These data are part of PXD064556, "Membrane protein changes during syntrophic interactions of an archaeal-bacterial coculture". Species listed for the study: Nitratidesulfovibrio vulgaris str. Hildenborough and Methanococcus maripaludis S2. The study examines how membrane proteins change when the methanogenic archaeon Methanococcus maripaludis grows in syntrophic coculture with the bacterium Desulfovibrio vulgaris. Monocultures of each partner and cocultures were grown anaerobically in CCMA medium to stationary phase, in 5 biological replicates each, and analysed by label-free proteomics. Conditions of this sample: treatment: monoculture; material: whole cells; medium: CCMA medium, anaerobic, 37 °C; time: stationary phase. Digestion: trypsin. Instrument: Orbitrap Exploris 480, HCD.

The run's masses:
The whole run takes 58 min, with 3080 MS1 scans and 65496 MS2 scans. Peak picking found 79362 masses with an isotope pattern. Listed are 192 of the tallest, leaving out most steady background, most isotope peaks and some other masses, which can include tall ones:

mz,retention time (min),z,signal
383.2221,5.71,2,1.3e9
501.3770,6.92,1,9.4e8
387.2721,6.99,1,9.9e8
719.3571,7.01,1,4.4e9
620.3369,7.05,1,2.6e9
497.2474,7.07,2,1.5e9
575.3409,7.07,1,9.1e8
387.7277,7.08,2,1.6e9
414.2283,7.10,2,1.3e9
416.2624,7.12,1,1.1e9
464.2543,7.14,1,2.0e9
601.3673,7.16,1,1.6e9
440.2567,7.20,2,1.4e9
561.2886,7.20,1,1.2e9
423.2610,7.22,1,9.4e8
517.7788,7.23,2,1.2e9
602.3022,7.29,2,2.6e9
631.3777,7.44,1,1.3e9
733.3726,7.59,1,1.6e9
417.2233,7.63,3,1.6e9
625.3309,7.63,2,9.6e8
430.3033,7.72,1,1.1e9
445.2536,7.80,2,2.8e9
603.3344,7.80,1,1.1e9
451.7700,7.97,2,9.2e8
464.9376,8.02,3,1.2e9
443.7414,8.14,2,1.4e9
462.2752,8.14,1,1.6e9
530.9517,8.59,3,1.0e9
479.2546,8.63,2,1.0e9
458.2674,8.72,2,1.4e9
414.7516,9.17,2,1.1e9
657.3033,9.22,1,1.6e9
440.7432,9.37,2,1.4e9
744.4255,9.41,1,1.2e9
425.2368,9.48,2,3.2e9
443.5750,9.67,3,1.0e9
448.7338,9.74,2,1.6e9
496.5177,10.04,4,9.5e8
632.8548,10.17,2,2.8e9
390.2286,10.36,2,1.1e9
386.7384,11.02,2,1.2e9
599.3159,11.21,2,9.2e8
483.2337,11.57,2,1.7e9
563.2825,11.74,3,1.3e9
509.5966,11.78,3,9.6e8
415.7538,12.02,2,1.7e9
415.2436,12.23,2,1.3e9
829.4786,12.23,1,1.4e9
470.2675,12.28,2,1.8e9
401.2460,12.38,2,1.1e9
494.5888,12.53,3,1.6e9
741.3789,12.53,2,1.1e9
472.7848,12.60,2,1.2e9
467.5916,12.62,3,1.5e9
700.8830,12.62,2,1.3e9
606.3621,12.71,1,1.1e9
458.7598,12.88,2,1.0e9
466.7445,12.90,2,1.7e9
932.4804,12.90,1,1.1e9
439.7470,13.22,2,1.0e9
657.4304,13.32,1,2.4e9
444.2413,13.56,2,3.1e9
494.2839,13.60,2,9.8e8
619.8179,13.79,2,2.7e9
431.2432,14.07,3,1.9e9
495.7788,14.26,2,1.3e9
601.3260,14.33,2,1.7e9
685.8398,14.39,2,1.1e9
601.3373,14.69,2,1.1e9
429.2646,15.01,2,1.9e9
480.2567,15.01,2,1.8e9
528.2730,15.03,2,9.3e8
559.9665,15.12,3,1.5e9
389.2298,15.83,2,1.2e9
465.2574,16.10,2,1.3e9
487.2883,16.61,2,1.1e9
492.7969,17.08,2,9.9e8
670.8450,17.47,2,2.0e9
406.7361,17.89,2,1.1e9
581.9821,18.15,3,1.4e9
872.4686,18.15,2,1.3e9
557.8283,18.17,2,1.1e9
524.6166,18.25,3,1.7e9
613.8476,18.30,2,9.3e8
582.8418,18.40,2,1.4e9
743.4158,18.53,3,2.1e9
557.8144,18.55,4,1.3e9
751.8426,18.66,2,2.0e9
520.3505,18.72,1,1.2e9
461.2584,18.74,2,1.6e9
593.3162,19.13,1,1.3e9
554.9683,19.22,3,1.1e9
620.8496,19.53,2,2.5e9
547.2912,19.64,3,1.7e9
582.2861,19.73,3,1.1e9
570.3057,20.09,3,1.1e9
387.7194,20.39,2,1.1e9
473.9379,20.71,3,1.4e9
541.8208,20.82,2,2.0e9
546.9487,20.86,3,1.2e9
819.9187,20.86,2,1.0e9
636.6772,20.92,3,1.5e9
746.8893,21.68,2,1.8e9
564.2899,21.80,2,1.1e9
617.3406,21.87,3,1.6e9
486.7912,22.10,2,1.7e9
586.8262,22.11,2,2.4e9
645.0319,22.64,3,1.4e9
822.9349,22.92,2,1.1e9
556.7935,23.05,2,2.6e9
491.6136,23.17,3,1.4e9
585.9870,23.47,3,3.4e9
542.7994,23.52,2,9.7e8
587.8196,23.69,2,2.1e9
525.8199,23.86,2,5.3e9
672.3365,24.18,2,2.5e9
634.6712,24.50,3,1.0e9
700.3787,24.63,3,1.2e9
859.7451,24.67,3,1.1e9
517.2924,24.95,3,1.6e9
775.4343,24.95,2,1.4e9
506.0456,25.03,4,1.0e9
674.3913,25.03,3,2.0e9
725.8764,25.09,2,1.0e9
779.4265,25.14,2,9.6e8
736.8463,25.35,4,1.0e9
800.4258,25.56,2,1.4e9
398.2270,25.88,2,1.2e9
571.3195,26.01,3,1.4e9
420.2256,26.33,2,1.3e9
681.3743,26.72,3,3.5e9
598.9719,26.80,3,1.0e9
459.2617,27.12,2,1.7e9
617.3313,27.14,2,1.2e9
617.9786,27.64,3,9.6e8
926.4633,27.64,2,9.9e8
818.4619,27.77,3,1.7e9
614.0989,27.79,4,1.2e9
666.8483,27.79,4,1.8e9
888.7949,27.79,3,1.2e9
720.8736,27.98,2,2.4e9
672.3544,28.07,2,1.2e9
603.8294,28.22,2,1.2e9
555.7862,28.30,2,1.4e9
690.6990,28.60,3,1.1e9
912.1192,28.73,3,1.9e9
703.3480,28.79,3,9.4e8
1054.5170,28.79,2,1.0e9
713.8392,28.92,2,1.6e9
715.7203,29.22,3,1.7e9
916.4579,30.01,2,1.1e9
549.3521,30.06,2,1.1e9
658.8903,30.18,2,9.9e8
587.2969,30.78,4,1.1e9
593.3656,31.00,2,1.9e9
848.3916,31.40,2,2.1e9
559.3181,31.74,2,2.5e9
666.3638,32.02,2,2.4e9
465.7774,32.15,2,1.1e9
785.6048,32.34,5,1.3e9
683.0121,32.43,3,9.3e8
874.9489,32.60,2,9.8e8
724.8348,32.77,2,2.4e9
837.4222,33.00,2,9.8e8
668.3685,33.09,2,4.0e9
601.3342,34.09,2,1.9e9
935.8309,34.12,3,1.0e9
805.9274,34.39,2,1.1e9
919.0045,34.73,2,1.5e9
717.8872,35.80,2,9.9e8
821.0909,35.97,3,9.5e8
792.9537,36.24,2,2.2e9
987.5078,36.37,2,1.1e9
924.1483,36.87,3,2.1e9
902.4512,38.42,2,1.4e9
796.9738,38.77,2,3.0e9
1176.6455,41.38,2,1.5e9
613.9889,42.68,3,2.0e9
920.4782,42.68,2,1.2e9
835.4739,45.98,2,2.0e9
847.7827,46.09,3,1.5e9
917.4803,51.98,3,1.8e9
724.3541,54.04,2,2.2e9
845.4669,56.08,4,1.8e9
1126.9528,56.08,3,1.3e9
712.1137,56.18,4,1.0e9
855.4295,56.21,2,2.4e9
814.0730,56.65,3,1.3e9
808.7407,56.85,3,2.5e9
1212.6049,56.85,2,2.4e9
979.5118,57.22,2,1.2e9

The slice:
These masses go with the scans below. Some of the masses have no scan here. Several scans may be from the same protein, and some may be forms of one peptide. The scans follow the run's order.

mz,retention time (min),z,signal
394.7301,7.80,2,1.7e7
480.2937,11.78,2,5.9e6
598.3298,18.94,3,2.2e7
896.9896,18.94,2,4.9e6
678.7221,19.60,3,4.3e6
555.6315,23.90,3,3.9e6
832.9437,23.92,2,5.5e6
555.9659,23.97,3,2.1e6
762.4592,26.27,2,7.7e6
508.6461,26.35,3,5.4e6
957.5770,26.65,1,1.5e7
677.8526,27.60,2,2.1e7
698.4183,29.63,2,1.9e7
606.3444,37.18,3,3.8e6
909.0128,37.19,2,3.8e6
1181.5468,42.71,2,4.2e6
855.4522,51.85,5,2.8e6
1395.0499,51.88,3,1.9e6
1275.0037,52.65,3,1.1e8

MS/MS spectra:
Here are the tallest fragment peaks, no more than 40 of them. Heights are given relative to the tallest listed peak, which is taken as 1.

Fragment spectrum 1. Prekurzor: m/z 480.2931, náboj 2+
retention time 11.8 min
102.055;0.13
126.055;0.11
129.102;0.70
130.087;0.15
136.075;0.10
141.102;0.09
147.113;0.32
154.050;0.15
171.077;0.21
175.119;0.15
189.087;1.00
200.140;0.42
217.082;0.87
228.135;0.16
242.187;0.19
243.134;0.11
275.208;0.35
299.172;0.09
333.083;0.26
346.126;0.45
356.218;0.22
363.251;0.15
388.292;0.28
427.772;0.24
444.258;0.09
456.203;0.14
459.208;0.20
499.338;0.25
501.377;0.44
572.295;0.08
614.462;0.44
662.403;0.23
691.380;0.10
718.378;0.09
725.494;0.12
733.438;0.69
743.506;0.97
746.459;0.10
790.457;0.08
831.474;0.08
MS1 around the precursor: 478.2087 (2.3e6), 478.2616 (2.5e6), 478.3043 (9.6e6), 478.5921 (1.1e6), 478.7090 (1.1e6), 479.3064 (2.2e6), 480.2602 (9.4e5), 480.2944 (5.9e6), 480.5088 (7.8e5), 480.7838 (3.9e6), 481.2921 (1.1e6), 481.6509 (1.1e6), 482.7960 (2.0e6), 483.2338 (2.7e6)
Labelled peaks: 147.11 [y1], 275.21 [y2], 388.29 [y3], 501.38 [y4], 614.46 [y5], 743.51 [y6], 217.08 [b2], 346.13 [b3], 459.21 [b4], 572.30 [b5], 129.10 [y1-H2O], 130.09 [y1-NH3], 725.49 [y6-H2O], 363.25 [y6-H2O^2], 427.77 [y7-H2O^2], 189.09 [a2], 242.19 [internal IK], 243.13 [internal EI], 356.22 [internal EII], 102.06 [imm. E]
Shortlist:
1. SEEIIIKK (firm)

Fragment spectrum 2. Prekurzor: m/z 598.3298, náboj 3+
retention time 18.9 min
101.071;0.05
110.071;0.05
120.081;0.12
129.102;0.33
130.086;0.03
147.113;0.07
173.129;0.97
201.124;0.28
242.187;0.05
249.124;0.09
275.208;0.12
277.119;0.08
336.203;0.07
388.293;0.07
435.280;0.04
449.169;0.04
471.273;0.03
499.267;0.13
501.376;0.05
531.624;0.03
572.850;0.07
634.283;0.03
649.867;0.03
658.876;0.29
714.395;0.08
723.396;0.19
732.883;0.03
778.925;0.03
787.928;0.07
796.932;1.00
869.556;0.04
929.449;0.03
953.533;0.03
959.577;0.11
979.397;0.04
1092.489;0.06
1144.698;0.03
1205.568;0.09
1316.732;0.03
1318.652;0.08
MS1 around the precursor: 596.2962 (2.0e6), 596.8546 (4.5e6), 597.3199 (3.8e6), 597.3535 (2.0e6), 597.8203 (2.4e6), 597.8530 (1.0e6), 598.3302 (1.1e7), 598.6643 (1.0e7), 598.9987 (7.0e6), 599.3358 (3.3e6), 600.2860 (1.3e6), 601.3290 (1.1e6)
Compared with scan 1, this peptide measures about 833.40 Da heavier. The peaks in common include that scan's y1, y2, y3 and y4.
Labelled peaks: 147.11 [y1], 275.21 [y2], 388.29 [y3], 501.38 [y4], 959.58 [y8], 1144.70 [y10], 572.85 [y10^2], 658.88 [y12^2], 723.40 [y13^2], 796.93 [y14^2], 531.62 [y14^3], 201.12 [b2], 129.10 [y1-H2O], 130.09 [y1-NH3], 649.87 [y12-H2O^2], 714.40 [y13-H2O^2], 787.93 [y14-H2O^2], 173.13 [a2], 242.19 [internal IK], 249.12 [internal FE-CO], 277.12 [internal FE], 449.17 [internal FEGD], 120.08 [imm. F]
Shortlist:
1. TVFEGDGKSEEIIIKK (firm)

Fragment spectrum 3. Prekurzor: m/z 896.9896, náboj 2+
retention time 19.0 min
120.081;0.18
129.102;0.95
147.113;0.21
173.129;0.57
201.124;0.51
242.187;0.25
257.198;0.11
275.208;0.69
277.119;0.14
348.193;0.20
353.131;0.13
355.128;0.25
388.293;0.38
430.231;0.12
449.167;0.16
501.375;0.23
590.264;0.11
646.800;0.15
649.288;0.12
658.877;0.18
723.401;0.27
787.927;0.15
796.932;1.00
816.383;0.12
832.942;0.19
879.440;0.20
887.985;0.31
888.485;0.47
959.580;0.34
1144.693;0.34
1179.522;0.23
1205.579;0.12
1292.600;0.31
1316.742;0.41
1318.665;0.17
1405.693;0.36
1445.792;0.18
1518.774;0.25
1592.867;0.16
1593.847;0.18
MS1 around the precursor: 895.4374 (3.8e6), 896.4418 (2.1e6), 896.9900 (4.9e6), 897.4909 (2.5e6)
Same neutral mass as scan 2, in a different charge state and at about the same time. Recurring here: scan 2's y2, y3, y4, y8, y10, y12^2, y13^2 and y14^2.
Labelled peaks: 147.11 [y1], 275.21 [y2], 388.29 [y3], 501.38 [y4], 959.58 [y8], 1144.69 [y10], 1316.74 [y12], 658.88 [y12^2], 1445.79 [y13], 723.40 [y13^2], 1592.87 [y14], 796.93 [y14^2], 201.12 [b2], 348.19 [b3], 649.29 [b6], 1179.52 [b11], 590.26 [b11^2], 1292.60 [b12], 646.80 [b12^2], 1405.69 [b13], 1518.77 [b14], 129.10 [y1-H2O], 257.20 [y2-H2O], 787.93 [y14-H2O^2], 816.38 [b8-H2O], 173.13 [a2], 887.99 [parent-H2O^2], 888.49 [parent-NH3^2], 242.19 [internal IK], 277.12 [internal FE], 449.17 [internal FEGD], 120.08 [imm. F]
Shortlist:
1. TVFEGDGKSEEIIIKK (firm)

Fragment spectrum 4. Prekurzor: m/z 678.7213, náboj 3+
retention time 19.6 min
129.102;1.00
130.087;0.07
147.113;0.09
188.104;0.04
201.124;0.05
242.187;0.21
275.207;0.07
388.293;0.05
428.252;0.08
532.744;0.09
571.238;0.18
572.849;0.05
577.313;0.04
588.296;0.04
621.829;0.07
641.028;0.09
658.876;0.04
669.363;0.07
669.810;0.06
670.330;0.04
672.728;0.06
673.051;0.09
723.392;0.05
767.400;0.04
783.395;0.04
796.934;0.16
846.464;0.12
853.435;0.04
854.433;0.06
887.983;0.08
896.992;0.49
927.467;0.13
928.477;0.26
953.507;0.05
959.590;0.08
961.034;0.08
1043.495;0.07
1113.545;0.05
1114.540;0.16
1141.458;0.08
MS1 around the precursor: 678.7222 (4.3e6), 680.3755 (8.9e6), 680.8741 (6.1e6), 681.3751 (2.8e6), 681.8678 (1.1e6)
Compared with scan 2, this peptide measures about 241.17 Da heavier. Shared peaks include that scan's y1, y2, y3, y8, y10^2, y12^2, y13^2 and y14^2.
Labelled peaks: 147.11 [y1], 275.21 [y2], 388.29 [y3], 959.59 [y8], 572.85 [y10^2], 658.88 [y12^2], 723.39 [y13^2], 796.93 [y14^2], 846.46 [y15^2], 896.99 [y16^2], 961.03 [y17^2], 641.03 [y17^3], 242.19 [b2], 767.40 [b14^2], 129.10 [y1-H2O], 130.09 [y1-NH3], 887.98 [y16-H2O^2], 672.73 [parent-H2O^3], 673.05 [parent-NH3^3]
Shortlist:
1. IKTVFEGDGKSEEIIIKK (firm)
Looks chimeric with: LKADPLEGAPMGR/2 at m/z 677.86, with 428.25 [b4], 588.30 [y6], 927.47 [y9], 1113.55 [y11]

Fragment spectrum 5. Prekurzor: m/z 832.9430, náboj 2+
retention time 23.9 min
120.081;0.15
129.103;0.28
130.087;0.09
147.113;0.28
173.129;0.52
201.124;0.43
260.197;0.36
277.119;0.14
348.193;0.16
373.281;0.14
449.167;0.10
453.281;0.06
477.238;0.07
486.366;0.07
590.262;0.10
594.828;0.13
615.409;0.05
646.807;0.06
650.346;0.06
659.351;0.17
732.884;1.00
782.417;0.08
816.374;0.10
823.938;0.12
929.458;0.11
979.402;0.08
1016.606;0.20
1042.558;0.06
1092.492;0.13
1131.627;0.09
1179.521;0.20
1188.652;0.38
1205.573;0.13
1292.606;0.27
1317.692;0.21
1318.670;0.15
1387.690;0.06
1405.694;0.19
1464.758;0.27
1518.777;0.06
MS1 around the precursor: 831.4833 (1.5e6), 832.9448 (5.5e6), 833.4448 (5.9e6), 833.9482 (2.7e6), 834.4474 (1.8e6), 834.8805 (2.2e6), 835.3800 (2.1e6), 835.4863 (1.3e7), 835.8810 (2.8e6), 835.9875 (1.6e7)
Against scan 3, this peptide measures about 128.09 Da lighter. Shared peaks include that scan's b3, b11, b11^2, b12, b12^2, b13, b14 and y1. Shifted by that mass, divided by the ion's charge: that scan's y3 to 260.20 (y2 here), y4 to 373.28 (y3 here), y10 to 1016.61 (y9 here), y12 to 1188.65 (y11 here), y12^2 to 594.83 (y11^2 here).
Labelled peaks: 147.11 [y1], 260.20 [y2], 373.28 [y3], 486.37 [y4], 615.41 [y5], 1016.61 [y9], 1131.63 [y10], 1188.65 [y11], 594.83 [y11^2], 1317.69 [y12], 659.35 [y12^2], 1464.76 [y13], 732.88 [y13^2], 782.42 [y14^2], 201.12 [b2], 348.19 [b3], 477.24 [b4], 1179.52 [b11], 590.26 [b11^2], 1292.61 [b12], 646.81 [b12^2], 1405.69 [b13], 1518.78 [b14], 129.10 [y1-H2O], 130.09 [y1-NH3], 650.35 [y12-H2O^2], 1387.69 [b13-H2O], 173.13 [a2], 823.94 [parent-H2O^2], 277.12 [internal FE], 449.17 [internal FEGD], 120.08 [imm. F]
Shortlist:
1. TVFEGDGKSEEIIIK (firm)

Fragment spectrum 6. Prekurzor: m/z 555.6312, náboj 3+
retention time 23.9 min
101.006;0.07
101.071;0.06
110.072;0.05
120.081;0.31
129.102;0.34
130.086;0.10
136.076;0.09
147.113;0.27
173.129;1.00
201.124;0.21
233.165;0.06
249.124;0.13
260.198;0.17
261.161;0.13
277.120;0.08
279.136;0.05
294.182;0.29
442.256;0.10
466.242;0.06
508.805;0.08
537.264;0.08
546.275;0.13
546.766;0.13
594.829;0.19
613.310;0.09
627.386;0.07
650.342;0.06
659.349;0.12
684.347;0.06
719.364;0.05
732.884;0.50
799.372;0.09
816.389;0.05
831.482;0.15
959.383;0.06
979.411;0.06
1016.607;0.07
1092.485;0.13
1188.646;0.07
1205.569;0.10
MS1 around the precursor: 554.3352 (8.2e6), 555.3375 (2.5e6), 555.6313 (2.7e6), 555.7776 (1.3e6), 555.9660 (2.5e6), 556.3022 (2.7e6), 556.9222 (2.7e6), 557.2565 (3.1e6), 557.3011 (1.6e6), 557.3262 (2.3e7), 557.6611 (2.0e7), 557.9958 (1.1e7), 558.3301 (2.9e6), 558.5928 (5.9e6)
The same neutral mass as scan 5, at another charge and at about the same time. Shared peaks include that scan's b2, y1, y2, y9, y11, y11^2, y12^2 and y13^2.
Labelled peaks: 147.11 [y1], 260.20 [y2], 831.48 [y7], 1016.61 [y9], 508.81 [y9^2], 1188.65 [y11], 594.83 [y11^2], 659.35 [y12^2], 732.88 [y13^2], 201.12 [b2], 129.10 [y1-H2O], 130.09 [y1-NH3], 650.34 [y12-H2O^2], 816.39 [b8-H2O], 173.13 [a2], 249.12 [internal FE-CO], 277.12 [internal FE], 120.08 [imm. F]
Shortlist:
1. TVFEGDGKSEEIIIK (firm)

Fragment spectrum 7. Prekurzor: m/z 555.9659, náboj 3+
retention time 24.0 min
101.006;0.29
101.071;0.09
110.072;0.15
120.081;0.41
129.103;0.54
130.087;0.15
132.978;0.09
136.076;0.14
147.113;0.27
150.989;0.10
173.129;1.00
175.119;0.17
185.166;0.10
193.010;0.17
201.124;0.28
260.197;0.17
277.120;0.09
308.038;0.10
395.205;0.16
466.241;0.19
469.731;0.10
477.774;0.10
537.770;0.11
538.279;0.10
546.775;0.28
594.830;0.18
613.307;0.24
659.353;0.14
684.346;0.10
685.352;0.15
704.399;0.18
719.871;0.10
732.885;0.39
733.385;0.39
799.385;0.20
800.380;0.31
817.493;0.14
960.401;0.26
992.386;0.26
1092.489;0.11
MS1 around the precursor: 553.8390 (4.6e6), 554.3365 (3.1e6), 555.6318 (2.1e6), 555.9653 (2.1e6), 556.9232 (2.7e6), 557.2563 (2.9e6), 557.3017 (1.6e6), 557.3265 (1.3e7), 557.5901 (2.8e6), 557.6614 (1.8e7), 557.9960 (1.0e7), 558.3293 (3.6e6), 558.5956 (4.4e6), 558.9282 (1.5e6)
Labelled peaks: 147.11 [y1], 260.20 [y2], 594.83 [y11^2], 659.35 [y12^2], 732.89 [y13^2], 201.12 [b2], 129.10 [y1-H2O], 130.09 [y1-NH3], 173.13 [a2], 120.08 [imm. F], 733.39 [y13^2 isotope]
Shortlist:
1. TVFEGDGKSEEIIIK with an M+1 precursor (good)

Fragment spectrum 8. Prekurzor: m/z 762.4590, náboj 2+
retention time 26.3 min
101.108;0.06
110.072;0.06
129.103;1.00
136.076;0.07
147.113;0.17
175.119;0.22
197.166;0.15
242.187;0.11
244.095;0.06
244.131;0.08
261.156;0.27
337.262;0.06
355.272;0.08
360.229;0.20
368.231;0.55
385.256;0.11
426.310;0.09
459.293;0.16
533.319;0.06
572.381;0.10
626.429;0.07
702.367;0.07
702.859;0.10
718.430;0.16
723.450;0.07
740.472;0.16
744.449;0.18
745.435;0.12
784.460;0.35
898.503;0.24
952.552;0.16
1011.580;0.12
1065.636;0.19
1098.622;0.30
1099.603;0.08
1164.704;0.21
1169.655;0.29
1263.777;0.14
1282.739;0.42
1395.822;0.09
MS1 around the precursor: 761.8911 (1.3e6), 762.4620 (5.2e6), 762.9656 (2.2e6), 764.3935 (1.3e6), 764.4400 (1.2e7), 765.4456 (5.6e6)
Labelled peaks: 147.11 [y1], 261.16 [y2], 360.23 [y3], 459.29 [y4], 572.38 [y5], 784.46 [y7], 898.50 [y8], 1011.58 [y9], 1098.62 [y10], 1169.66 [y11], 1282.74 [y12], 1395.82 [y13], 242.19 [b2], 355.27 [b3], 426.31 [b4], 626.43 [b6], 740.47 [b7], 952.55 [b9], 1065.64 [b10], 533.32 [b10^2], 1164.70 [b11], 1263.78 [b12], 129.10 [y1-H2O], 244.13 [y2-NH3], 337.26 [b3-H2O], 723.45 [b7-NH3], 101.11 [a1]
Shortlist:
1. KILASLNPDIVVNK (good)

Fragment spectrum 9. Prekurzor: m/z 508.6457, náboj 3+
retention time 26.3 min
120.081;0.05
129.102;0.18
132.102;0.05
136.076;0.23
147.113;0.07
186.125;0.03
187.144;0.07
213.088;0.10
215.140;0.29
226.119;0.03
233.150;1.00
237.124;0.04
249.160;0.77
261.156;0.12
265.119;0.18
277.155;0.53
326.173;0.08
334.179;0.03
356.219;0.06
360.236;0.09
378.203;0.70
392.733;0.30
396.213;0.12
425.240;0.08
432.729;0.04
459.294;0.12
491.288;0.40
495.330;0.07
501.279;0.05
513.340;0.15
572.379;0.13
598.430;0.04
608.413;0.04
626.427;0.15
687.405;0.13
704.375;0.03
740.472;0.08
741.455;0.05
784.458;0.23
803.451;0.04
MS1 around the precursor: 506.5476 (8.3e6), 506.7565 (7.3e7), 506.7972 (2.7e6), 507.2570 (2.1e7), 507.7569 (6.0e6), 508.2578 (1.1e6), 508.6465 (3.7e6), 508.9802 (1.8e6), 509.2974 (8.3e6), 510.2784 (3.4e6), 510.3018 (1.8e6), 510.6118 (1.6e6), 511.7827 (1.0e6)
The same neutral mass as scan 8, in a different charge state and at about the same time. The peaks in common include that scan's b6, b7, y1, y2, y4, y5 and y7.
Labelled peaks: 147.11 [y1], 261.16 [y2], 459.29 [y4], 572.38 [y5], 687.41 [y6], 784.46 [y7], 392.73 [y7^2], 513.34 [b5], 626.43 [b6], 740.47 [b7], 129.10 [y1-H2O], 495.33 [b5-H2O], 608.41 [b6-H2O], 598.43 [a6], 326.17 [internal PDI], 425.24 [internal PDIV]
Shortlist:
1. KILASLNPDIVVNK (firm)

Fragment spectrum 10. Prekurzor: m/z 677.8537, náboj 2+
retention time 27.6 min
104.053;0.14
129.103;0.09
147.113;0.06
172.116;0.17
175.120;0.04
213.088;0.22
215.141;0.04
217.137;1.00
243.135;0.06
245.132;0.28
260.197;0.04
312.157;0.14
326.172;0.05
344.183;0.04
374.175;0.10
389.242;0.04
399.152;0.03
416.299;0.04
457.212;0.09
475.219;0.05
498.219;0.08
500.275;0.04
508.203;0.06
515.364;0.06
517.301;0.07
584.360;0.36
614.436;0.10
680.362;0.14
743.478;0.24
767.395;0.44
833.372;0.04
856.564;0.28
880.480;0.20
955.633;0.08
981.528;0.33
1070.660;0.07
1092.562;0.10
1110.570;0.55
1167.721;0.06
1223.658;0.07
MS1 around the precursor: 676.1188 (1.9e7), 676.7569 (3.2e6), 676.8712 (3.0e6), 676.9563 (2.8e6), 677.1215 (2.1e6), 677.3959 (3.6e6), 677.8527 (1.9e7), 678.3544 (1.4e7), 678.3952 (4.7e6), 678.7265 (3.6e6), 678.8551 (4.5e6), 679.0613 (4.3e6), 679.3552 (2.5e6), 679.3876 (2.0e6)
Labelled peaks: 147.11 [y1], 260.20 [y2], 389.24 [y3], 517.30 [y4], 680.36 [y5], 767.40 [y6], 880.48 [y7], 981.53 [y8], 1110.57 [y9], 1223.66 [y10], 245.13 [b2], 374.18 [b3], 475.22 [b4], 129.10 [y1-H2O], 500.28 [y4-NH3], 1092.56 [y9-H2O], 457.21 [b4-H2O], 217.14 [a2], 215.14 [internal TI], 243.14 [internal IE], 326.17 [internal IET-H2O], 344.18 [internal IET], 508.20 [internal SYQE], 104.05 [imm. M]
Shortlist:
1. MIETISYQELK (firm)

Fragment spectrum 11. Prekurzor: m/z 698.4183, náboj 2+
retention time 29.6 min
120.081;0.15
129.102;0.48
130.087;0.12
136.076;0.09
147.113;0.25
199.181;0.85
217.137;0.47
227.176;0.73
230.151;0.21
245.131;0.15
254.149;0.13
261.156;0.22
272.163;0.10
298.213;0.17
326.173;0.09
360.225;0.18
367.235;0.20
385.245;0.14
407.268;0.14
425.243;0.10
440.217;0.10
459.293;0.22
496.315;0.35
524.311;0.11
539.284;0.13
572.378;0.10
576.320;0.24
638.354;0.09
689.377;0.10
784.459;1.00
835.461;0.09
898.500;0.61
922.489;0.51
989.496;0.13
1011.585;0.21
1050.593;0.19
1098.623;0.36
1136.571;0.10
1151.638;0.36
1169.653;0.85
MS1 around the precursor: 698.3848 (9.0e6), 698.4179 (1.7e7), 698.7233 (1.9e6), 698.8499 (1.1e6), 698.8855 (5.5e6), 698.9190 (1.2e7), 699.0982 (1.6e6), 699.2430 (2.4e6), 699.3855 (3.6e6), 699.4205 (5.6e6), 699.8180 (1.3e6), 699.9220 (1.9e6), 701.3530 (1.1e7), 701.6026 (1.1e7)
Against scan 8, the neutral mass is about 128.08 Da lighter. Recurring here: that scan's y3, y4, y5, y7, y8, y9, y10 and y11.
Labelled peaks: 147.11 [y1], 261.16 [y2], 360.23 [y3], 459.29 [y4], 572.38 [y5], 784.46 [y7], 898.50 [y8], 1011.59 [y9], 1098.62 [y10], 1169.65 [y11], 227.18 [b2], 298.21 [b3], 385.25 [b4], 129.10 [y1-H2O], 130.09 [y1-NH3], 1151.64 [y11-H2O], 576.32 [y11-H2O^2], 367.24 [b4-H2O], 199.18 [a2], 254.15 [internal LAS-H2O], 272.16 [internal LAS], 326.17 [internal PDI], 425.24 [internal PDIV], 440.22 [internal LNPD], 524.31 [internal PDIVV], 638.35 [internal PDIVVN]
Shortlist:
1. ILASLNPDIVVNK (firm)
Looks chimeric with: MITKSEALDFLK/2 at m/z 698.38, with 245.13 [b2], 407.27 [y3], 835.46 [y7], 922.49 [y8], 989.50 [b9], 1136.57 [b10]

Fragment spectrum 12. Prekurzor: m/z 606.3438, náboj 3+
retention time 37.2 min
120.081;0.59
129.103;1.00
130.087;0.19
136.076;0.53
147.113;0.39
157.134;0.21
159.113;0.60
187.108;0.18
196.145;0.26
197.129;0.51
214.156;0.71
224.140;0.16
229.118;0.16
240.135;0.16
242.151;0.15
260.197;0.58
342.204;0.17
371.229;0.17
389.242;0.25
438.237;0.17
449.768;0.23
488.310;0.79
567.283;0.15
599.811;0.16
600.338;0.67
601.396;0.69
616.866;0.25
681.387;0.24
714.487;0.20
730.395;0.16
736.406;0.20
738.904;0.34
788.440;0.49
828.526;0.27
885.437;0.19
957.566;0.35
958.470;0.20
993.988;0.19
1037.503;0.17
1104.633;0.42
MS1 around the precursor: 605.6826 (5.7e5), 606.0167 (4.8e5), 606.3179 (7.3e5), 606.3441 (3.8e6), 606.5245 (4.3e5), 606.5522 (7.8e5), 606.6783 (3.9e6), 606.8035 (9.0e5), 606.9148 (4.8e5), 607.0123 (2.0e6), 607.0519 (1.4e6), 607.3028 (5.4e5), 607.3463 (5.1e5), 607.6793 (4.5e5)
Labelled peaks: 147.11 [y1], 260.20 [y2], 389.24 [y3], 488.31 [y4], 601.40 [y5], 714.49 [y6], 828.53 [y7], 957.57 [y8], 1104.63 [y9], 616.87 [y10^2], 681.39 [y11^2], 738.90 [y12^2], 788.44 [y13^2], 242.15 [b2], 129.10 [y1-H2O], 130.09 [y1-NH3], 371.23 [y3-H2O], 730.40 [y12-NH3^2], 224.14 [b2-H2O], 438.24 [b4-H2O], 567.28 [b5-H2O], 599.81 [b10-H2O^2], 214.16 [a2], 600.34 [parent-H2O^3], 229.12 [internal VE], 342.20 [internal IVE], 120.08 [imm. F]
Shortlist:
1. QIVDEKFENLIVELK (firm)

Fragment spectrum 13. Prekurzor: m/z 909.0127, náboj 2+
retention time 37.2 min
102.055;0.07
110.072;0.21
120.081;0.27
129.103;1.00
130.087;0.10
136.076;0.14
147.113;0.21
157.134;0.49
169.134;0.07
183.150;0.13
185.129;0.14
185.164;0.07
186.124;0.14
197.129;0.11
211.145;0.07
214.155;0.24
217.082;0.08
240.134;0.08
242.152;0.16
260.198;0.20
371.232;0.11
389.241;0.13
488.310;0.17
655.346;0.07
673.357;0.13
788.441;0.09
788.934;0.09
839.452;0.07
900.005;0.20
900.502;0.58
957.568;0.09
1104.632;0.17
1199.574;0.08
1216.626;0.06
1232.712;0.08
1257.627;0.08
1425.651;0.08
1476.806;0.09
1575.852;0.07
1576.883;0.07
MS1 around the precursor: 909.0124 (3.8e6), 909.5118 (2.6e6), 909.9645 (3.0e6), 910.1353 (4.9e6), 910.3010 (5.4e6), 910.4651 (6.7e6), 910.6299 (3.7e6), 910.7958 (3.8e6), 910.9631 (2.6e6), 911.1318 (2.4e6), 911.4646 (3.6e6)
The same neutral mass as scan 12, in a different charge state and at about the same time. The peaks in common include that scan's b2, y1, y2, y3, y4, y8, y9 and y13^2.
Labelled peaks: 147.11 [y1], 260.20 [y2], 389.24 [y3], 488.31 [y4], 957.57 [y8], 1104.63 [y9], 1232.71 [y10], 1476.81 [y12], 1575.85 [y13], 788.44 [y13^2], 242.15 [b2], 1216.63 [b10], 129.10 [y1-H2O], 130.09 [y1-NH3], 371.23 [y3-H2O], 214.16 [a2], 900.01 [parent-H2O^2], 900.50 [parent-NH3^2], 102.06 [imm. E], 120.08 [imm. F]
Shortlist:
1. QIVDEKFENLIVELK (firm)

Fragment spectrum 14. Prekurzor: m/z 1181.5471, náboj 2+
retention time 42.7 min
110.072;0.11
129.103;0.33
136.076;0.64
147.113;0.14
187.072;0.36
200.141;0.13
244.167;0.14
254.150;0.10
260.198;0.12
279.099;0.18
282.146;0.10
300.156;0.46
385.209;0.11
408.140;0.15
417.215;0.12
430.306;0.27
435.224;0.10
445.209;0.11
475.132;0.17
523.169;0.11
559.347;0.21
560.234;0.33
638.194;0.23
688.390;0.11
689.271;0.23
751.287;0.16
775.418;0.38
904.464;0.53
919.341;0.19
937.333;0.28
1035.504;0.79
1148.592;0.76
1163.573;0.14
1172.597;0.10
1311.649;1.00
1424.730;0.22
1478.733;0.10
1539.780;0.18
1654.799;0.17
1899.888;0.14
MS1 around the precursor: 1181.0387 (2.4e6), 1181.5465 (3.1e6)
Labelled peaks: 147.11 [y1], 260.20 [y2], 430.31 [y4], 559.35 [y5], 688.39 [y6], 775.42 [y7], 904.46 [y8], 1035.50 [y9], 1148.59 [y10], 1311.65 [y11], 1424.73 [y12], 1539.78 [y13], 1654.80 [y14], 187.07 [b2], 300.16 [b3], 937.33 [b8], 129.10 [y1-H2O], 282.15 [b3-H2O], 445.21 [b4-H2O], 560.23 [b5-H2O], 689.27 [b6-H2O], 919.34 [b8-H2O], 279.10 [internal YD], 408.14 [internal YDE], 475.13 [internal DEDD], 523.17 [internal YDED], 136.08 [imm. Y]
Shortlist:
1. EGIYDEDDIYLMESEEGLLK with an M+1 precursor (firm)

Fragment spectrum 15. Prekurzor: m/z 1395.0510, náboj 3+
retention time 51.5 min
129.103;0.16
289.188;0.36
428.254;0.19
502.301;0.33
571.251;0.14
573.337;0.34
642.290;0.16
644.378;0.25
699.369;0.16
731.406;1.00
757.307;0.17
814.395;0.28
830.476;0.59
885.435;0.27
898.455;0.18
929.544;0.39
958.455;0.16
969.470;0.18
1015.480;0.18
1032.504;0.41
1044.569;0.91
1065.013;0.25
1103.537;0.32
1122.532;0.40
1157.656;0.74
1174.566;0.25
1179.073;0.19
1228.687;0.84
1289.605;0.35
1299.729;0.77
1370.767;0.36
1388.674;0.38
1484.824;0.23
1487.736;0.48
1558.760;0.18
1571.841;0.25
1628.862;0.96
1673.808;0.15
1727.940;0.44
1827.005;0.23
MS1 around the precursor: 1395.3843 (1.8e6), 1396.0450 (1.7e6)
Labelled peaks: nothing assigned
Shortlist: no peptide assigned

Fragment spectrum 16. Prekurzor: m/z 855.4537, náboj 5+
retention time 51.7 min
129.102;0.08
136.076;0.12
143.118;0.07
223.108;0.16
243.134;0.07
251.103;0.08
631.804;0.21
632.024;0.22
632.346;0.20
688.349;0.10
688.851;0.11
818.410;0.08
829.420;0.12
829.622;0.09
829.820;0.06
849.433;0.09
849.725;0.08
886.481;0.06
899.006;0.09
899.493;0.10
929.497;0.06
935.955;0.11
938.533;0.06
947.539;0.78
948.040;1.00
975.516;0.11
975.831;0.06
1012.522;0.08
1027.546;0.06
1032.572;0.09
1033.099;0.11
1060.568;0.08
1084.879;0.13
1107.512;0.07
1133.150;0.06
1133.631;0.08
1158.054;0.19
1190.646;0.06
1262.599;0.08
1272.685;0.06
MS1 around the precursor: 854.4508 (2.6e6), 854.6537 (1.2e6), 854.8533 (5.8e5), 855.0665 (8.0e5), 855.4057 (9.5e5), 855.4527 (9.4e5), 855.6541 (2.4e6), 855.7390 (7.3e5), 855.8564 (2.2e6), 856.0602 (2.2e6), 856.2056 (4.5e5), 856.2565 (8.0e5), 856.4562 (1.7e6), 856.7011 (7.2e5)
Labelled peaks: nothing assigned
Shortlist: no reliable match

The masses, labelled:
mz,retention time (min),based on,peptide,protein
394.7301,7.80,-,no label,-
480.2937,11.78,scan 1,SEEIIIKK,Uncharacterized protein (Q6LXN2)
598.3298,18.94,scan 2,TVFEGDGKSEEIIIKK,Uncharacterized protein (Q6LXN2)
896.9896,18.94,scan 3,TVFEGDGKSEEIIIKK,Uncharacterized protein (Q6LXN2)
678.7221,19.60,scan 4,IKTVFEGDGKSEEIIIKK,Uncharacterized protein (Q6LXN2)
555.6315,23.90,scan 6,TVFEGDGKSEEIIIK,Uncharacterized protein (Q6LXN2)
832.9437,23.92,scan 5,TVFEGDGKSEEIIIK,Uncharacterized protein (Q6LXN2)
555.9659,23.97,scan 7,TVFEGDGKSEEIIIK with an M+1 precursor,Uncharacterized protein (Q6LXN2)
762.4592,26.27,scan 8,KILASLNPDIVVNK,Uncharacterized protein (Q6LXN2)
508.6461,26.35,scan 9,KILASLNPDIVVNK,Uncharacterized protein (Q6LXN2)
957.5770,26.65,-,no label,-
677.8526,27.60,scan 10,MIETISYQELK,Uncharacterized protein (Q6LXN2)
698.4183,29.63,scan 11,ILASLNPDIVVNK,Uncharacterized protein (Q6LXN2)
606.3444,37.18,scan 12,QIVDEKFENLIVELK,Uncharacterized protein (Q6LXN2)
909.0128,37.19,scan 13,QIVDEKFENLIVELK,Uncharacterized protein (Q6LXN2)
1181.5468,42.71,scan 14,EGIYDEDDIYLMESEEGLLK with an M+1 precursor,Uncharacterized protein (Q6LXN2)
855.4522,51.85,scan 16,no label,-
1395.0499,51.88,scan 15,no label,-
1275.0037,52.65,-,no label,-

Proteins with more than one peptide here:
- Scans 1, 2, 3, 4, 5, 6, 7, 8, 9, 10, 11, 12, 13 and 14: 9 peptides of Uncharacterized protein (MMP1317, Q6LXN2). These scans cover residues 1-11, 16-30 and 130-180 of its 258 residues.